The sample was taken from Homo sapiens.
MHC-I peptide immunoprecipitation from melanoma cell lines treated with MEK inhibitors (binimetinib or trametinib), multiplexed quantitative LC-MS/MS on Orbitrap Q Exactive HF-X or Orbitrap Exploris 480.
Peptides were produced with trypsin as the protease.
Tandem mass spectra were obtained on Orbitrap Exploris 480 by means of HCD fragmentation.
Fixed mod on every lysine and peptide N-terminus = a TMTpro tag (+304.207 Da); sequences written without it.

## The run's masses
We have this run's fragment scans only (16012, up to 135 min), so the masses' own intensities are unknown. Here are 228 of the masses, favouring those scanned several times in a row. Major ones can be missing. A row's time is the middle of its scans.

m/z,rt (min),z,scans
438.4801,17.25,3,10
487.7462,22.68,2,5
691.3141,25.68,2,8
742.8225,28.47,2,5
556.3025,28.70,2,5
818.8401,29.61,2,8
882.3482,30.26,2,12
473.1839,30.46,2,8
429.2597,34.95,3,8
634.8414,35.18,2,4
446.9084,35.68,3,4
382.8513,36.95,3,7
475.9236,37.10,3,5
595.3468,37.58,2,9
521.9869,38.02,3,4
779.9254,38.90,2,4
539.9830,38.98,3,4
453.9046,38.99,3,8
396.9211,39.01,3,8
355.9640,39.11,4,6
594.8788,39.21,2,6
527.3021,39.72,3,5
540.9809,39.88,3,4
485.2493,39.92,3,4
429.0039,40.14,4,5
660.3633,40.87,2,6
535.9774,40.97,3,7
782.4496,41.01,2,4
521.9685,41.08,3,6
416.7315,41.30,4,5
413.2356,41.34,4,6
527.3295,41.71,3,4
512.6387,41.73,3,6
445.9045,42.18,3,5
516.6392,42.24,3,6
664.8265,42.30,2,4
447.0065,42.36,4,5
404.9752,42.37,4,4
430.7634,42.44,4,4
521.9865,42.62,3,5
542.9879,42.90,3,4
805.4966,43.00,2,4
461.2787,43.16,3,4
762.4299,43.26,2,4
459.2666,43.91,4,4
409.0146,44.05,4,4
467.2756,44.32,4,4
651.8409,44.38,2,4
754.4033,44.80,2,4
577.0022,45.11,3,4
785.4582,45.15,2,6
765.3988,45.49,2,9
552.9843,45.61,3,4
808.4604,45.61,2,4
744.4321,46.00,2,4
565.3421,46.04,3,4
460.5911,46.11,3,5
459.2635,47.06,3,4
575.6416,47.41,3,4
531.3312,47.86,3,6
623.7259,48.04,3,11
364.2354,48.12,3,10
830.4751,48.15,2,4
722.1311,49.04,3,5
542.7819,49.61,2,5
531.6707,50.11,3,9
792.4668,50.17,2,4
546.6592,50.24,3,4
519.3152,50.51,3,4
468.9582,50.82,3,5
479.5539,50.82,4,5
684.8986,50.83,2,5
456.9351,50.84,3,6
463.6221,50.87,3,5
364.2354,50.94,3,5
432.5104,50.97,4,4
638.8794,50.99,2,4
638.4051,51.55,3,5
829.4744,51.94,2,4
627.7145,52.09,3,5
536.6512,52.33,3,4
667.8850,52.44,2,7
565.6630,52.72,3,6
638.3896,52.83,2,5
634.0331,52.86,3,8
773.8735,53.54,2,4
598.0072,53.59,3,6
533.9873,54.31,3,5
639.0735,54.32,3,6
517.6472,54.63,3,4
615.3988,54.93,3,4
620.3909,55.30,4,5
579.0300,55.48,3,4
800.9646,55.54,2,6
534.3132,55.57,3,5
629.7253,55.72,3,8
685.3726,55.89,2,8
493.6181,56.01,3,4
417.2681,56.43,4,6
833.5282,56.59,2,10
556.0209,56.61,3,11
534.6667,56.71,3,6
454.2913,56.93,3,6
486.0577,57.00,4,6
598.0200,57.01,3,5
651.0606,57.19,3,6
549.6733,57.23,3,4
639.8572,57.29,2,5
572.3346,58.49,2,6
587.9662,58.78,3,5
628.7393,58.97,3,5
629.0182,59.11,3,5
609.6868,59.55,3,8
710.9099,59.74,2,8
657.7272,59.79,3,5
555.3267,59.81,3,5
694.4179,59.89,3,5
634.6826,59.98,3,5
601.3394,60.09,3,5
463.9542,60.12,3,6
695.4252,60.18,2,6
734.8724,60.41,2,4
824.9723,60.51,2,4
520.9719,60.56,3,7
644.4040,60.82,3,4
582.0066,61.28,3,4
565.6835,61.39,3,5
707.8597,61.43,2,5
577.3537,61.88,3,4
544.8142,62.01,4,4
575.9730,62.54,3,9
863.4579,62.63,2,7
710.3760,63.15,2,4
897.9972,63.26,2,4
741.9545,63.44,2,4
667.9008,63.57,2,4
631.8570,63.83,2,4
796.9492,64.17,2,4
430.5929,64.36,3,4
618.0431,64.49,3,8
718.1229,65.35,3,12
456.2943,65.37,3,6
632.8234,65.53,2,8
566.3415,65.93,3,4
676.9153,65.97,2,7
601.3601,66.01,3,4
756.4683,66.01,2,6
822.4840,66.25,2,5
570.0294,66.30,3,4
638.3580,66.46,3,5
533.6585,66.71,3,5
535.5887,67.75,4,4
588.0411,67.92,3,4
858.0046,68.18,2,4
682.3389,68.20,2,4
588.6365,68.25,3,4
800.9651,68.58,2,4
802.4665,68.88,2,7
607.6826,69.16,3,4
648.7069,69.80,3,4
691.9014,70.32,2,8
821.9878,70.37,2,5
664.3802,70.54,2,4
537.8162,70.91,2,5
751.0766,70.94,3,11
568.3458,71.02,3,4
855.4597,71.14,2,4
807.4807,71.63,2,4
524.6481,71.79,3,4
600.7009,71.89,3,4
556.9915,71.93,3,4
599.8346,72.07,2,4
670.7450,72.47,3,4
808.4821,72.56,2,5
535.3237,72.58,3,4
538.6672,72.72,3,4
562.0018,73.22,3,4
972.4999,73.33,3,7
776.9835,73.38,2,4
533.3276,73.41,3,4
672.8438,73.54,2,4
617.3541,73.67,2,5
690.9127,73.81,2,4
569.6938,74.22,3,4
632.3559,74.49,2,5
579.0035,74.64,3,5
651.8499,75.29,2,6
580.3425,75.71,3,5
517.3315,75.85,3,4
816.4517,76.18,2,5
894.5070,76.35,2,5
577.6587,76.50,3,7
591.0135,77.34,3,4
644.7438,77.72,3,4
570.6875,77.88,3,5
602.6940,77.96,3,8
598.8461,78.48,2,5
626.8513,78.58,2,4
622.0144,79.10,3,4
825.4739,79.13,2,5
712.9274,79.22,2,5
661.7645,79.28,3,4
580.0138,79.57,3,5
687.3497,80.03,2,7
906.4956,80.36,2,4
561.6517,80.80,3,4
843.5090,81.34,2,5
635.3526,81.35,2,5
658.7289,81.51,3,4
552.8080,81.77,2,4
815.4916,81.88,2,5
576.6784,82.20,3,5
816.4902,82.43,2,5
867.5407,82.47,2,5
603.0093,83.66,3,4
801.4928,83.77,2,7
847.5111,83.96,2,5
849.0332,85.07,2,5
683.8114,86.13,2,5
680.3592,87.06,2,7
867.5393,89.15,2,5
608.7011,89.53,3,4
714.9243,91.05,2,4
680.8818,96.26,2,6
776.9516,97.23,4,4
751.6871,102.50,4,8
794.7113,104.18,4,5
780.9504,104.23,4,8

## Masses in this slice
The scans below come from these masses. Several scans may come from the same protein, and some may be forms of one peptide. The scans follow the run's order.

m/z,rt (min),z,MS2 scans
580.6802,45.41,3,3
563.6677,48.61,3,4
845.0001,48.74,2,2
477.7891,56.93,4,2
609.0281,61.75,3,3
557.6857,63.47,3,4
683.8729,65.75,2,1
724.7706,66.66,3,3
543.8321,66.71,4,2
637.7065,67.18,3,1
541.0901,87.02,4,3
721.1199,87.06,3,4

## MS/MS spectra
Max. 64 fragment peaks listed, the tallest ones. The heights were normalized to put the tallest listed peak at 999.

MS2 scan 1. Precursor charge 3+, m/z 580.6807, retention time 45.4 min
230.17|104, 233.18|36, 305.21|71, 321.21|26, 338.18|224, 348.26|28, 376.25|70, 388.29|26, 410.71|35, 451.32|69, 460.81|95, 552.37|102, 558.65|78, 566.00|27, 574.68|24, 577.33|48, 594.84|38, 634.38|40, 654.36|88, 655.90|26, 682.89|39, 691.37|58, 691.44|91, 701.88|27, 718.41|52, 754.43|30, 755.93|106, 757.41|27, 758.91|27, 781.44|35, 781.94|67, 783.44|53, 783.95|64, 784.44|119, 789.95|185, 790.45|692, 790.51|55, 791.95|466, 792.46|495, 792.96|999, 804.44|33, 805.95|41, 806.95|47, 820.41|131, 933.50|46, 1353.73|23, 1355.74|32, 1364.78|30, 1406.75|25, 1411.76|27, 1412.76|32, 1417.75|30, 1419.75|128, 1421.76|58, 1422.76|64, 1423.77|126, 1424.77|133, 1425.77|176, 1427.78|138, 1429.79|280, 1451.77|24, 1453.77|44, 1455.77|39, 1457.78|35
First choice: ASNNELVRTK - high
Annotation:
  305.21 whole tag
  348.26 a1+
  376.25 b1+
  451.32 y1+
  460.81 y5++
  552.37 y2+
  574.68 p-H2O+++
  577.33 b3+
  594.84 b8++
  682.89 y9++
  691.37 b4+
  691.44 y3-NH3+
  790.51 y4-NH3+
  820.41 b5+
  933.50 b6+
  1364.78 y9+

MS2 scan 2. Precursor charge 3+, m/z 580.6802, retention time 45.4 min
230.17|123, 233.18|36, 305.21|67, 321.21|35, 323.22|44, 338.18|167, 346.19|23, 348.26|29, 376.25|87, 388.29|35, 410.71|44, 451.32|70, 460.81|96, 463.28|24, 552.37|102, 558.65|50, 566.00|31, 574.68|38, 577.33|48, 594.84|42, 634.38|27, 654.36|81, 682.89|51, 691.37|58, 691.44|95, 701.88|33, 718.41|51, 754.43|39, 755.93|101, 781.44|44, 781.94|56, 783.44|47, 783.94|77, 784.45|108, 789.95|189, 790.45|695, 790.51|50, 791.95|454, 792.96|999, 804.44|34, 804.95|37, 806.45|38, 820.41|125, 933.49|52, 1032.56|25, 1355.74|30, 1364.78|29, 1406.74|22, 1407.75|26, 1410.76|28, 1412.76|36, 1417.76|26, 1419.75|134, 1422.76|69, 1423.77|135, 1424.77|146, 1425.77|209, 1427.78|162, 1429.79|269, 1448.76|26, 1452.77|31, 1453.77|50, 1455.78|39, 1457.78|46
Same precursor as scan 1 and at about the same time. The peaks in common include that scan's b5+, b6+, b8++, y1+, y2+, y5++, y9+ and y9++.
First choice: ASNNELVRTK - very high
Annotation:
  305.21 whole tag
  348.26 a1+
  376.25 b1+
  451.32 y1+
  460.81 y5++
  463.28 b2+
  552.37 y2+
  574.68 p-H2O+++
  577.33 b3+
  594.84 b8++
  682.89 y9++
  691.37 b4+
  691.44 y3-NH3+
  790.51 y4-NH3+
  820.41 b5+
  933.49 b6+
  1032.56 b7+
  1364.78 y9+

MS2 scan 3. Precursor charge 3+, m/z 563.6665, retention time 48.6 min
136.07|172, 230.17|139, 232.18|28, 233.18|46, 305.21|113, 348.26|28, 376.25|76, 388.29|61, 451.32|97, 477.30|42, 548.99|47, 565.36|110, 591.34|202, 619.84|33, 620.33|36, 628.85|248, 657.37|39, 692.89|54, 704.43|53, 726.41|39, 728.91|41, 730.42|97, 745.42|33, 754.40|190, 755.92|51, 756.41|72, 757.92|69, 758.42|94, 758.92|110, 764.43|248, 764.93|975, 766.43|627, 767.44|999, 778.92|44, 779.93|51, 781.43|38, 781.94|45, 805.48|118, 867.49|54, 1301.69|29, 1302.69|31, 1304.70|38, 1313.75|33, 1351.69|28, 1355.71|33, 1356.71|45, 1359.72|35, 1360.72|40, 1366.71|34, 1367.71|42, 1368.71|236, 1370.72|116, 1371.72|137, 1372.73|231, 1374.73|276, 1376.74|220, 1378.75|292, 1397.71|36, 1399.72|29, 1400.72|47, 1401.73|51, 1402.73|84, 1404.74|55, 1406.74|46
First choice: ATNYITRNK - very high
Annotation:
  136.07 imm. Y
  305.21 whole tag
  348.26 a1+
  376.25 b1+
  451.32 y1+
  477.30 b2+
  565.36 y2+
  591.34 b3+
  619.84 b8++
  657.37 y8++
  704.43 y3-NH3+
  726.41 a4+
  754.40 b4+
  805.48 y4-NH3+
  867.49 b5+
  1313.75 y8+

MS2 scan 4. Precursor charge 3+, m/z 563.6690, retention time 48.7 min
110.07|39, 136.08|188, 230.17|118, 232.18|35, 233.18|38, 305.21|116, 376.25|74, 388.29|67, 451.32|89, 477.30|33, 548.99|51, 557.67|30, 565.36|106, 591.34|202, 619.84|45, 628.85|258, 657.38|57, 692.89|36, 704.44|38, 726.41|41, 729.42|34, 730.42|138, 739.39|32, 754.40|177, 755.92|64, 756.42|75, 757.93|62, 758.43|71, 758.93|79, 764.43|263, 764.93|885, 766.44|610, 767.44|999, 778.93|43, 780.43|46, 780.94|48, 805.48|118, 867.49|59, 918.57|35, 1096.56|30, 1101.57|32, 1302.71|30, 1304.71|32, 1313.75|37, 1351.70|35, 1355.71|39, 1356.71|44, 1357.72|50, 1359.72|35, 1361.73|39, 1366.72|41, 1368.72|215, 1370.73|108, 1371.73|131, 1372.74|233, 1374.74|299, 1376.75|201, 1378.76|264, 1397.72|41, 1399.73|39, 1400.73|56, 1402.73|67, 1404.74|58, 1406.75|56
Same precursor as scan 3 and at about the same time. Shared peaks include that scan's b3+, b4+, b5+, b8++, y1+, y2+, y8+ and y8++.
First choice: ATNYITRNK - very high
Annotation:
  136.08 imm. Y
  305.21 whole tag
  376.25 b1+
  451.32 y1+
  477.30 b2+
  557.67 p-H2O+++
  565.36 y2+
  591.34 b3+
  619.84 b8++
  657.38 y8++
  704.44 y3-NH3+
  726.41 a4+
  754.40 b4+
  805.48 y4-NH3+
  867.49 b5+
  918.57 y5-NH3+
  1313.75 y8+

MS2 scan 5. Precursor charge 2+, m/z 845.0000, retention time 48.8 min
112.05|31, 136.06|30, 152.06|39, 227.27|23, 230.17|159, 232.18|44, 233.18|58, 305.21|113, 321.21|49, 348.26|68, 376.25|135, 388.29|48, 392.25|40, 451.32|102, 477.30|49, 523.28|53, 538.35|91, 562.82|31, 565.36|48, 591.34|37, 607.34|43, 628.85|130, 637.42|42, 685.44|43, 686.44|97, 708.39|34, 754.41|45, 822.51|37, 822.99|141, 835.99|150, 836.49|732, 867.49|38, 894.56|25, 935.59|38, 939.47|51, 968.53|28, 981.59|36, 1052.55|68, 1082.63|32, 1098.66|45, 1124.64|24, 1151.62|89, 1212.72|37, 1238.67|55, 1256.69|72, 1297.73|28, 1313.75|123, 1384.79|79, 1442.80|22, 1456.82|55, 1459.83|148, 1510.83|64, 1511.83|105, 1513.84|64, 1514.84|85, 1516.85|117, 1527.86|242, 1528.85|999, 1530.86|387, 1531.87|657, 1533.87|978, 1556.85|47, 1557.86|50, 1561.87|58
Same neutral mass as scan 4, at another charge and at about the same time. Recurring here: scan 4's b1+, b2+, b3+, b4+, b5+, y1+, y2+ and y8+.
First choice: ATNYITRNK - high
Annotation:
  305.21 whole tag
  348.26 a1+
  376.25 b1+
  451.32 y1+
  477.30 b2+
  562.82 b7++
  565.36 y2+
  591.34 b3+
  754.41 b4+
  822.51 y4+
  835.99 p-H2O++
  836.49 p-NH3++
  867.49 b5+
  935.59 y5+
  968.53 b6+
  1098.66 y6+
  1124.64 b7+
  1238.67 b8+
  1313.75 y8+

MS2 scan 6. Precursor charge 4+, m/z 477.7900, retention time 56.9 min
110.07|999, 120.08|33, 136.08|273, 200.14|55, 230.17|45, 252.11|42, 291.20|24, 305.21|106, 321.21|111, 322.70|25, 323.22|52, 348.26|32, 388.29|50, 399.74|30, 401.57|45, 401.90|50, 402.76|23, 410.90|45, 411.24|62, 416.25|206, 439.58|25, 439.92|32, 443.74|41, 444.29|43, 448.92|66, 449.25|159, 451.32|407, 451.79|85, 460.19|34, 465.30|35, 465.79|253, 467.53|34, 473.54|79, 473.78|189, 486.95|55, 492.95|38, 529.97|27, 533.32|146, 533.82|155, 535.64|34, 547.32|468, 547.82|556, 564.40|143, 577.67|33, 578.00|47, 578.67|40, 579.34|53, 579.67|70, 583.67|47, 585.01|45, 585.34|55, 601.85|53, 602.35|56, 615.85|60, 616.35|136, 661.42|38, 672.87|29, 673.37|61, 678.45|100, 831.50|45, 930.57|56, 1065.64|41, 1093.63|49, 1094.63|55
First choice: RIGAEVYHNLK - very high
Annotation:
  110.07 imm. H
  136.08 imm. Y
  252.11 int(HN)
  305.21 whole tag
  399.74 y4-NH3++
  410.90 b8+++
  411.24 b8+++ iso1
  416.25 b5++
  448.92 b9+++
  451.32 y1+
  465.79 b6++
  547.32 b7++
  547.82 b7++ iso1
  564.40 y2+
  615.85 b8++
  661.42 y3-NH3+
  672.87 b9++
  678.45 y3+
  831.50 b5+
  930.57 b6+
  1065.64 a7+
  1093.63 b7+
  1094.63 b7+ iso1

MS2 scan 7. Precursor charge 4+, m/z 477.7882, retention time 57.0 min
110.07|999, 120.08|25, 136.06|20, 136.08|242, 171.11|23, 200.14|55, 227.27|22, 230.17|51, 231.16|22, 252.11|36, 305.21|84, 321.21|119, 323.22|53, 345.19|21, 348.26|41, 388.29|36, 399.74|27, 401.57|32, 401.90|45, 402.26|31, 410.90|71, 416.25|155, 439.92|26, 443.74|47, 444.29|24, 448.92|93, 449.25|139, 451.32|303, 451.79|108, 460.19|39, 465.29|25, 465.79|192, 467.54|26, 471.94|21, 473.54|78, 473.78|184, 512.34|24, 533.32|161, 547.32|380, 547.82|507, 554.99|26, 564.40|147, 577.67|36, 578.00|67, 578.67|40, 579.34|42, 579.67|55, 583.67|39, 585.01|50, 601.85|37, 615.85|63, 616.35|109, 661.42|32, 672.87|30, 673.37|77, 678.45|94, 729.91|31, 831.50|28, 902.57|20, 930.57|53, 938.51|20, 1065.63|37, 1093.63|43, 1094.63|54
Same precursor as scan 6 and at about the same time. Recurring here: that scan's b7++, b8++, b8+++, b9++, b9+++, y1+, y2+ and y3+.
First choice: RIGAEVYHNLK - very high
Annotation:
  110.07 imm. H
  136.08 imm. Y
  171.11 int(IG)
  231.16 b1++
  252.11 int(HN)
  305.21 whole tag
  399.74 y4-NH3++
  410.90 b8+++
  416.25 b5++
  448.92 b9+++
  449.25 b9+++ iso1
  451.32 y1+
  465.79 b6++
  547.32 b7++
  547.82 b7++ iso1
  564.40 y2+
  615.85 b8++
  661.42 y3-NH3+
  672.87 b9++
  678.45 y3+
  831.50 b5+
  902.57 a6+
  930.57 b6+
  1065.63 a7+
  1093.63 b7+
  1094.63 b7+ iso1

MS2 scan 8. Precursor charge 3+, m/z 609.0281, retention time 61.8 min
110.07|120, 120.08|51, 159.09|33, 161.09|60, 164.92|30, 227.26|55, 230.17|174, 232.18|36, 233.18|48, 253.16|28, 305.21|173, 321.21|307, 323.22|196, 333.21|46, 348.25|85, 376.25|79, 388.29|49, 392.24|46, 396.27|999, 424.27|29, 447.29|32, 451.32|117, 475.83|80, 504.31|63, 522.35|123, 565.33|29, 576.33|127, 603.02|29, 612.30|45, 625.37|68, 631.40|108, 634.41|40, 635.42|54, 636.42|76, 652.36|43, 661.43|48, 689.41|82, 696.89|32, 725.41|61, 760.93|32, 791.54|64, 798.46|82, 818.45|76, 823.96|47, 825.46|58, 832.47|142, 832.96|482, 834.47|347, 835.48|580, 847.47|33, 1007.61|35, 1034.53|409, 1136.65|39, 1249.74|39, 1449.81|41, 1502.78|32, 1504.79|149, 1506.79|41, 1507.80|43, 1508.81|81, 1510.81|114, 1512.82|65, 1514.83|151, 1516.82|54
First choice: AAELETDIRAK - very high
Annotation:
  253.16 y2-NH3++
  305.21 whole tag
  348.25 a1+
  376.25 b1+
  396.27 y4++
  447.29 b2+
  451.32 y1+
  504.31 y6++
  522.35 y2+
  576.33 b3+
  603.02 p-H2O+++
  625.37 y8++
  652.36 b9++
  661.43 y3-NH3+
  689.41 b4+
  725.41 y10++
  791.54 y4+
  818.45 b5+
  1007.61 y6+
  1034.53 b7+
  1136.65 y7+
  1249.74 y8+
  1449.81 y10+

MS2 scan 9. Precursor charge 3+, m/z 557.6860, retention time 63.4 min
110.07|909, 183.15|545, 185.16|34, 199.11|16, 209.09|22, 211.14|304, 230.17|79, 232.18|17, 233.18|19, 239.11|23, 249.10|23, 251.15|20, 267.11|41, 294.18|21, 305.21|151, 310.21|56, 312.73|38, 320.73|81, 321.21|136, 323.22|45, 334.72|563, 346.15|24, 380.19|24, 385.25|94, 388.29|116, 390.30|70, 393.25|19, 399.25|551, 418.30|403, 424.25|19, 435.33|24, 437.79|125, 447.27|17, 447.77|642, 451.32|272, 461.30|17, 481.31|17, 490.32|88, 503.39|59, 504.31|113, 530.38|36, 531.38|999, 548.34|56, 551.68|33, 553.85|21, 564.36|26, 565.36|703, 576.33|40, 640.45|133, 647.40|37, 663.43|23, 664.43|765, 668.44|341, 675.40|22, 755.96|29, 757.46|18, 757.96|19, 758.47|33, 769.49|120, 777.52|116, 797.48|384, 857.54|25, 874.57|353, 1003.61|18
First choice: LLHEPIVNK - very high
Annotation:
  110.07 imm. H
  183.15 int(PI-CO)
  211.14 int(PI)
  239.11 int(HE-CO)
  249.10 int(HE-H2O)
  251.15 int(LH)
  267.11 int(HE)
  305.21 whole tag
  310.21 int(PIV)
  334.72 b3++
  380.19 int(LHE)
  390.30 a1+
  399.25 b4++
  418.30 b1+
  424.25 int(PIVN)
  437.79 y5++
  447.77 b5++
  451.32 y1+
  503.39 a2+
  504.31 b6++
  531.38 b2+
  548.34 y2-NH3+
  551.68 p-H2O+++
  553.85 b7++
  565.36 y2+
  640.45 a3+
  647.40 y3-NH3+
  664.43 y3+
  668.44 b3+
  769.49 a4+
  777.52 y4+
  797.48 b4+
  857.54 y5-NH3+
  874.57 y5+
  1003.61 y6+

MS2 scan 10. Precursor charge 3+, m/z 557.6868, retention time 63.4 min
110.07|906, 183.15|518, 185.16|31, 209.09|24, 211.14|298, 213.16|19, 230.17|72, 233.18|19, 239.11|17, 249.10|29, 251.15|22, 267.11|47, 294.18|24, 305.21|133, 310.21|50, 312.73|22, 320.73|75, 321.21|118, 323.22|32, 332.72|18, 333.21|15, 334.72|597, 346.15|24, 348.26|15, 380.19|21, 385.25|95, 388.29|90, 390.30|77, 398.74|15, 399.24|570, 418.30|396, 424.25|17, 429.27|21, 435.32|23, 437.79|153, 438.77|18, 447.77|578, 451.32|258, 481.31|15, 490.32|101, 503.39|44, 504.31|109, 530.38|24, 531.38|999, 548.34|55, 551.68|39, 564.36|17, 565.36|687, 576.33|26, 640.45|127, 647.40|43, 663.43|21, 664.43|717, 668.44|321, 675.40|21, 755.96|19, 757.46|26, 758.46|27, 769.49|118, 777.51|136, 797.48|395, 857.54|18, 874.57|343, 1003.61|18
Same precursor as scan 9 and at about the same time. Shared peaks include that scan's b6++, y1+, y2+, y3+, y4+, y5+, y5++ and y6+.
First choice: LLHEPIVNK - very high
Annotation:
  110.07 imm. H
  183.15 int(PI-CO)
  185.16 int(IV-CO)
  211.14 int(PI)
  213.16 int(IV)
  239.11 int(HE-CO)
  249.10 int(HE-H2O)
  251.15 int(LH)
  267.11 int(HE)
  305.21 whole tag
  310.21 int(PIV)
  332.72 y3++
  334.72 b3++
  380.19 int(LHE)
  390.30 a1+
  399.24 b4++
  418.30 b1+
  424.25 int(PIVN)
  429.27 y5-NH3++
  437.79 y5++
  438.77 b5-H2O++
  447.77 b5++
  451.32 y1+
  503.39 a2+
  504.31 b6++
  531.38 b2+
  548.34 y2-NH3+
  551.68 p-H2O+++
  565.36 y2+
  640.45 a3+
  647.40 y3-NH3+
  664.43 y3+
  668.44 b3+
  769.49 a4+
  777.51 y4+
  797.48 b4+
  857.54 y5-NH3+
  874.57 y5+
  1003.61 y6+

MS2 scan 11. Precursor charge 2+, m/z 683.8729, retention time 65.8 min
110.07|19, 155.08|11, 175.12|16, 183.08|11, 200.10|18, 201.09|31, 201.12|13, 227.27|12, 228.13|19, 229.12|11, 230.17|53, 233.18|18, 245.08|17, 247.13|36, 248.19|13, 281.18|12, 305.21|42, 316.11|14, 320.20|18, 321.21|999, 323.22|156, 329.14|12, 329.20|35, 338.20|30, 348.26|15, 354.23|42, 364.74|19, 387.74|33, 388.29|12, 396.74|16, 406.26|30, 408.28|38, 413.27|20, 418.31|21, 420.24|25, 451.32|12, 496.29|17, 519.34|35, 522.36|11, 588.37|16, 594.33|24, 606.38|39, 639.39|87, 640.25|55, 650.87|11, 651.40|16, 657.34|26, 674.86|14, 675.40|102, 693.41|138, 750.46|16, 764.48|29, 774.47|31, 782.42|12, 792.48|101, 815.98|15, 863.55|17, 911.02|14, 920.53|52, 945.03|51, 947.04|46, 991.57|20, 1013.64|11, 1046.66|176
First choice: unidentified

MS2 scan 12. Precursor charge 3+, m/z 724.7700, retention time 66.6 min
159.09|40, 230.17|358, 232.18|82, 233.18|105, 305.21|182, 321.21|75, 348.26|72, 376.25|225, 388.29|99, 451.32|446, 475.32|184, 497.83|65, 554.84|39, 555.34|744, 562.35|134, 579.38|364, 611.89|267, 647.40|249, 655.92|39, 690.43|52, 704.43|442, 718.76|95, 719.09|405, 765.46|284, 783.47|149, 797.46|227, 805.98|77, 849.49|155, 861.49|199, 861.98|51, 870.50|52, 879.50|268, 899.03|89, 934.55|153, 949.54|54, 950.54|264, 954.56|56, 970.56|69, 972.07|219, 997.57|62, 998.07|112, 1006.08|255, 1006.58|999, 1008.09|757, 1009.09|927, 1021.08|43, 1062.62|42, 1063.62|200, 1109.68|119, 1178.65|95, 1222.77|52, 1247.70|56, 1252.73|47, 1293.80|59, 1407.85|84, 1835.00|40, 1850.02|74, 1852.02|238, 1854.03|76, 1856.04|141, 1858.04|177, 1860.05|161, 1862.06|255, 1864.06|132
First choice: AVSKDIANWQK - very high
Annotation:
  159.09 imm. W
  305.21 whole tag
  348.26 a1+
  376.25 b1+
  451.32 y1+
  475.32 b2+
  497.83 b4++
  555.34 b5++
  562.35 b3+
  579.38 y2+
  611.89 b6++
  647.40 b7++
  704.43 b8++
  718.76 p-H2O+++
  719.09 p-NH3+++
  765.46 y3+
  797.46 b9++
  805.98 y8++
  849.49 y9++
  861.49 b10++
  879.50 y4+
  899.03 y10++
  950.54 y5+
  1063.62 y6+
  1109.68 b5+
  1178.65 y7+
  1222.77 b6+
  1293.80 b7+
  1407.85 b8+

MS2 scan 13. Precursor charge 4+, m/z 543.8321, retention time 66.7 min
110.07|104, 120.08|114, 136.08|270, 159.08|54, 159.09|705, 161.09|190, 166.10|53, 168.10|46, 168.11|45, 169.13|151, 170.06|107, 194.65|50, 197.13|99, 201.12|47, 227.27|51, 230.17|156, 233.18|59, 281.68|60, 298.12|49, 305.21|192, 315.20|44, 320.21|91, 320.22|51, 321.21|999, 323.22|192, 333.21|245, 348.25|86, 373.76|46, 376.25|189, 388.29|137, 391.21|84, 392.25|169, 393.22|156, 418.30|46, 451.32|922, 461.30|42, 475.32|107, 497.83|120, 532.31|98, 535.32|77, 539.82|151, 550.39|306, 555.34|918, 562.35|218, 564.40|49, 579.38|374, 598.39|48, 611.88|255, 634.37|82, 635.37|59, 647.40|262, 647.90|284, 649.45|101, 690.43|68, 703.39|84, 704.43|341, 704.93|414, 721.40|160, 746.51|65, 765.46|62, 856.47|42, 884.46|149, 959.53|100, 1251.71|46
The same neutral mass as scan 12, at another charge and at about the same time. Shared peaks include that scan's b4++, b5++, b6++, b7++, b8++, y1+, y2+ and y3+.
First choice: AVSKDIANWQK - very high
Annotation:
  159.09 imm. W
  281.68 y2-NH3++
  305.21 whole tag
  348.25 a1+
  376.25 b1+
  451.32 y1+
  475.32 b2+
  497.83 b4++
  532.31 y6++
  555.34 b5++
  562.35 b3+
  579.38 y2+
  611.88 b6++
  635.37 int(SKD)
  647.40 b7++
  647.90 b7++ iso1
  704.43 b8++
  704.93 b8++ iso1
  765.46 y3+

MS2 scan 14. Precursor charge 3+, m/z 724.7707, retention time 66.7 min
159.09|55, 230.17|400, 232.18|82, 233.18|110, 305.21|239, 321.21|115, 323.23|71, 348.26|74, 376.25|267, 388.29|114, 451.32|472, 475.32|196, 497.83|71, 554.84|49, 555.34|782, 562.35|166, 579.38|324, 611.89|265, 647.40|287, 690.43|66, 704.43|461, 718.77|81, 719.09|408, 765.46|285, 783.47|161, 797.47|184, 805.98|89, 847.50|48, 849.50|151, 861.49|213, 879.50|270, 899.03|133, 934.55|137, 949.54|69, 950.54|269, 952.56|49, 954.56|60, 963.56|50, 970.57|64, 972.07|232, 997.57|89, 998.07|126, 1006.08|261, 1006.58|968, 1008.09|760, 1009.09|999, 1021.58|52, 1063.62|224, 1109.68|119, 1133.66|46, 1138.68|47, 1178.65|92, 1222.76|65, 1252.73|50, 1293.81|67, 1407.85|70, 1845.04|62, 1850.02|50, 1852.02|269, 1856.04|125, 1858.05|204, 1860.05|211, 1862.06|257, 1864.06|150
Same precursor as scan 12 and at about the same time. Recurring here: scan 12's y3+, y4+, y5+, y6+, y7+, y8++, y9++ and y10++.
First choice: AVSKDIANWQK - very high
Annotation:
  159.09 imm. W
  305.21 whole tag
  348.26 a1+
  376.25 b1+
  451.32 y1+
  475.32 b2+
  497.83 b4++
  555.34 b5++
  562.35 b3+
  579.38 y2+
  611.89 b6++
  647.40 b7++
  704.43 b8++
  718.77 p-H2O+++
  719.09 p-NH3+++
  765.46 y3+
  797.47 b9++
  805.98 y8++
  849.50 y9++
  861.49 b10++
  879.50 y4+
  899.03 y10++
  950.54 y5+
  1063.62 y6+
  1109.68 b5+
  1178.65 y7+
  1222.76 b6+
  1293.81 b7+
  1407.85 b8+

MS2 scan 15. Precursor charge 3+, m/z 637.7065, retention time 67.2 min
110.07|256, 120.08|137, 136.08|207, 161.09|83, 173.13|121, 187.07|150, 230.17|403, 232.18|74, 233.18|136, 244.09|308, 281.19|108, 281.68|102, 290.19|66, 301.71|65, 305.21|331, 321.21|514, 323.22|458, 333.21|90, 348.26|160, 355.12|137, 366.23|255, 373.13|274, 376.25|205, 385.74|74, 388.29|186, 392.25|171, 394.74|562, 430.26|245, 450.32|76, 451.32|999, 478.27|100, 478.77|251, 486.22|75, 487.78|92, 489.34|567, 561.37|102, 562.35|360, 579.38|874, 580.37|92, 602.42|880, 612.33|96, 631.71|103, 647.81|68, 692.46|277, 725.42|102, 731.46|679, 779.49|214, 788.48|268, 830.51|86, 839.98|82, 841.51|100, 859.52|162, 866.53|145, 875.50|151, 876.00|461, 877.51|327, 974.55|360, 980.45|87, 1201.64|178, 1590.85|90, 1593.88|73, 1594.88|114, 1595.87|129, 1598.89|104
First choice: AIIEGADASSLQK - very high
Annotation:
  187.07 int(EG)
  244.09 int(GAD)
  281.68 y2-NH3++
  290.19 y2++
  305.21 whole tag
  348.26 a1+
  373.13 int(EGAD)
  376.25 b1+
  451.32 y1+
  489.34 b2+
  561.37 y2-H2O+
  562.35 y2-NH3+
  579.38 y2+
  602.42 b3+
  692.46 y3+
  731.46 b4+
  779.49 y4+
  788.48 b5+
  841.51 b6-H2O+
  859.52 b6+
  866.53 y5+
  974.55 b7+
  1201.64 b10-H2O+

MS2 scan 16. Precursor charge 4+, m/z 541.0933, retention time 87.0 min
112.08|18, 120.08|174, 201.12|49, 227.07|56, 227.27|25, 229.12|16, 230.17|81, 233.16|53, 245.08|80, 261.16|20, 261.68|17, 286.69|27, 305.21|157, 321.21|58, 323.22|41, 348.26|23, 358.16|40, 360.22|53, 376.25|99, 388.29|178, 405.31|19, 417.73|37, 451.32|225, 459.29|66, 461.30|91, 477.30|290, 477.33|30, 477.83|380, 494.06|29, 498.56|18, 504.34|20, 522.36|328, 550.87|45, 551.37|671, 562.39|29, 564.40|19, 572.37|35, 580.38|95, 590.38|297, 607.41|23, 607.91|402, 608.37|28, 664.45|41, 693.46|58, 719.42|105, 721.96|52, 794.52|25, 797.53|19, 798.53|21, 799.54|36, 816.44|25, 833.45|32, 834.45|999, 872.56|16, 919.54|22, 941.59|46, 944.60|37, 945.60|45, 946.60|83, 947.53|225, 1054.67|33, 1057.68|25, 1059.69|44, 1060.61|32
First choice: ATIEDILFKAK - very high
Annotation:
  120.08 imm. F
  201.12 int(DI-CO)
  227.07 int(ED-H2O)
  229.12 int(DI)
  233.16 int(LF-CO)
  245.08 int(ED)
  261.16 int(LF)
  261.68 y2++
  305.21 whole tag
  348.26 a1+
  358.16 int(IED)
  376.25 b1+
  451.32 y1+
  459.29 b2-H2O+
  477.30 b2+
  477.83 y3++
  504.34 y2-H2O+
  522.36 y2+
  551.37 y4++
  562.39 a3+
  572.37 b3-H2O+
  580.38 int(FK)
  590.38 b3+
  607.91 y5++
  664.45 y6++
  693.46 int(LFK)
  719.42 b4+
  721.96 y7++
  816.44 b5-H2O+
  834.45 b5+
  919.54 a6+
  947.53 b6+
  1060.61 b7+

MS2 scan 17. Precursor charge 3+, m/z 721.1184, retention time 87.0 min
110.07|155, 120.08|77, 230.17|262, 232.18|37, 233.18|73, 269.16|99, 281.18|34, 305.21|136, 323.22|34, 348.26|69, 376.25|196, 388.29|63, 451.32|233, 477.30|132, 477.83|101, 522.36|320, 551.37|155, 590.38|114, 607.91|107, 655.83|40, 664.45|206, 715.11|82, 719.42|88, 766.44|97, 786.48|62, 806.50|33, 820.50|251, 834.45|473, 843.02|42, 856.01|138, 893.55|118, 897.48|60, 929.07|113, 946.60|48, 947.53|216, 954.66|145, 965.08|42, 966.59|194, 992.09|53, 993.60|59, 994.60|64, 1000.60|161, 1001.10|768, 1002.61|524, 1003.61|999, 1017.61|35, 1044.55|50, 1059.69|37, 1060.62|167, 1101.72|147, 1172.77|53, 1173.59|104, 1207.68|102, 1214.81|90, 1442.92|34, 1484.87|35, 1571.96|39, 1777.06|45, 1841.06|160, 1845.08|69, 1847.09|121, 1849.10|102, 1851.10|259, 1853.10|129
Same neutral mass as scan 16, at another charge and at about the same time. Recurring here: that scan's b6+, b7+, y1+, y2+, y3++, y4++, y5++ and y6++.
First choice: ATIEDILFKAK - very high
Annotation:
  120.08 imm. F
  305.21 whole tag
  348.26 a1+
  376.25 b1+
  451.32 y1+
  477.30 b2+
  477.83 y3++
  522.36 y2+
  551.37 y4++
  590.38 b3+
  607.91 y5++
  664.45 y6++
  715.11 p-H2O+++
  719.42 b4+
  786.48 y8++
  820.50 b9++
  834.45 b5+
  843.02 y9++
  856.01 b10++
  893.55 y10++
  947.53 b6+
  954.66 y3+
  1060.62 b7+
  1101.72 y4+
  1207.68 b8+
  1214.81 y5+
  1442.92 y7+
  1571.96 y8+

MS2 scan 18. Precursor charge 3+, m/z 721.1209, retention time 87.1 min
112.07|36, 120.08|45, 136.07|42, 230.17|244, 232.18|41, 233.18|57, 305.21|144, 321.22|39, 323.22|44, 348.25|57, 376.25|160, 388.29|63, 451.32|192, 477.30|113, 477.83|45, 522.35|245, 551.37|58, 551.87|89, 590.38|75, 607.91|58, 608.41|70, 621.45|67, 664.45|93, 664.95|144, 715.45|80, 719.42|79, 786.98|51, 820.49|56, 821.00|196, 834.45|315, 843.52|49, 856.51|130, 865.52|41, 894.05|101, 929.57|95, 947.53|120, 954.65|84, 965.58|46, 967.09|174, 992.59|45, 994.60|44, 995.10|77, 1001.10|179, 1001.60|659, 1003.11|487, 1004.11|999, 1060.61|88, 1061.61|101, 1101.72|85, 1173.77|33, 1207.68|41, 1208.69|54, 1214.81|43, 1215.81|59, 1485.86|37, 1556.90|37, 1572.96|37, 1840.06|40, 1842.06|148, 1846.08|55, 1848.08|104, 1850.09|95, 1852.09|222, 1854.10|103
The same neutral mass as scan 16, at another charge and at about the same time. Recurring here: that scan's b6+, b7+, y1+, y2+, y3++, y4++, y5++ and y6++.
First choice: ATIEDILFKAK - very high
Annotation:
  120.08 imm. F
  305.21 whole tag
  348.25 a1+
  376.25 b1+
  451.32 y1+
  477.30 b2+
  477.83 y3++
  522.35 y2+
  551.37 y4++
  590.38 b3+
  607.91 y5++
  608.41 y5++ iso1
  664.45 y6++
  664.95 y6++ iso1
  715.45 p-NH3+++
  719.42 b4+
  820.49 b9++
  834.45 b5+
  947.53 b6+
  954.65 y3+
  1060.61 b7+
  1061.61 b7+ iso1
  1101.72 y4+
  1207.68 b8+
  1208.69 b8+ iso1
  1214.81 y5+
  1215.81 y5+ iso1

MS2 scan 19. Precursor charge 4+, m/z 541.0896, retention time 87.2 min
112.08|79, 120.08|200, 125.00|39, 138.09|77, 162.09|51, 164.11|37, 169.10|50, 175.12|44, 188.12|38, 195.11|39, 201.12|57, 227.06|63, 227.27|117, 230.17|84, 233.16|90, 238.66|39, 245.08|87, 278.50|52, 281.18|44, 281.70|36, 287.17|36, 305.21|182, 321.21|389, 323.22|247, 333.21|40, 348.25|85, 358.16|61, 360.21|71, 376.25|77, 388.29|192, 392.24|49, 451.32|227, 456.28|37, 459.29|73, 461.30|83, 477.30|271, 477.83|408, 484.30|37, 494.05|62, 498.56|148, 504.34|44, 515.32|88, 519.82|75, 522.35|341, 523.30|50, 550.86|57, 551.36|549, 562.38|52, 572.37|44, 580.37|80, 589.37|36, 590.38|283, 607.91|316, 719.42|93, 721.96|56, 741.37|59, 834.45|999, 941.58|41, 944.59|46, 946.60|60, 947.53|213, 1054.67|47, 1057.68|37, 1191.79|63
Same neutral mass as scan 17, in a different charge state and at about the same time. Shared peaks include that scan's b4+, b5+, b6+, y1+, y2+, y3++, y4++ and y5++.
First choice: ATIEDILFKAK - very high
Annotation:
  120.08 imm. F
  227.06 int(ED-H2O)
  245.08 int(ED)
  305.21 whole tag
  348.25 a1+
  358.16 int(IED)
  376.25 b1+
  451.32 y1+
  459.29 b2-H2O+
  477.30 b2+
  477.83 y3++
  504.34 y2-H2O+
  522.35 y2+
  551.36 y4++
  562.38 a3+
  572.37 b3-H2O+
  580.37 int(FK)
  590.38 b3+
  607.91 y5++
  719.42 b4+
  721.96 y7++
  834.45 b5+
  947.53 b6+

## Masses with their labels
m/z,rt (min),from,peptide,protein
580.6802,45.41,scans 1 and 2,ASNNELVRTK,RPS8
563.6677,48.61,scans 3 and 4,ATNYITRNK,PES1
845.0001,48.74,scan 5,ATNYITRNK,PES1
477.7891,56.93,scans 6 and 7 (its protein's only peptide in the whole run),RIGAEVYHNLK,ENO1 (rests on one peptide)
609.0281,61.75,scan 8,AAELETDIRAK,PRPF6
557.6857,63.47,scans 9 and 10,LLHEPIVNK,PES1
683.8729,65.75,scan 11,no label,-
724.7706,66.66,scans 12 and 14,AVSKDIANWQK,PRPF6
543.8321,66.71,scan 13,AVSKDIANWQK,PRPF6
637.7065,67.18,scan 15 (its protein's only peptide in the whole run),AIIEGADASSLQK,DMKN (rests on one peptide)
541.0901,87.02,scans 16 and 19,ATIEDILFKAK,GTF2H2C (or a close relative)
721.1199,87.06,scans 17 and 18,ATIEDILFKAK,GTF2H2C (or a close relative)

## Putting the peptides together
- Scans 3, 4, 5, 9 and 10: 2 peptides of Pescadillo homolog (PES1, O00541). These scans cover residues 14-22 and 73-81 of its 588 residues.
- Scans 8, 12, 13 and 14: 2 peptides of Pre-mRNA-processing factor 6 (PRPF6, O94906). These scans cover residues 379-389 and 914-924 of its 941 residues.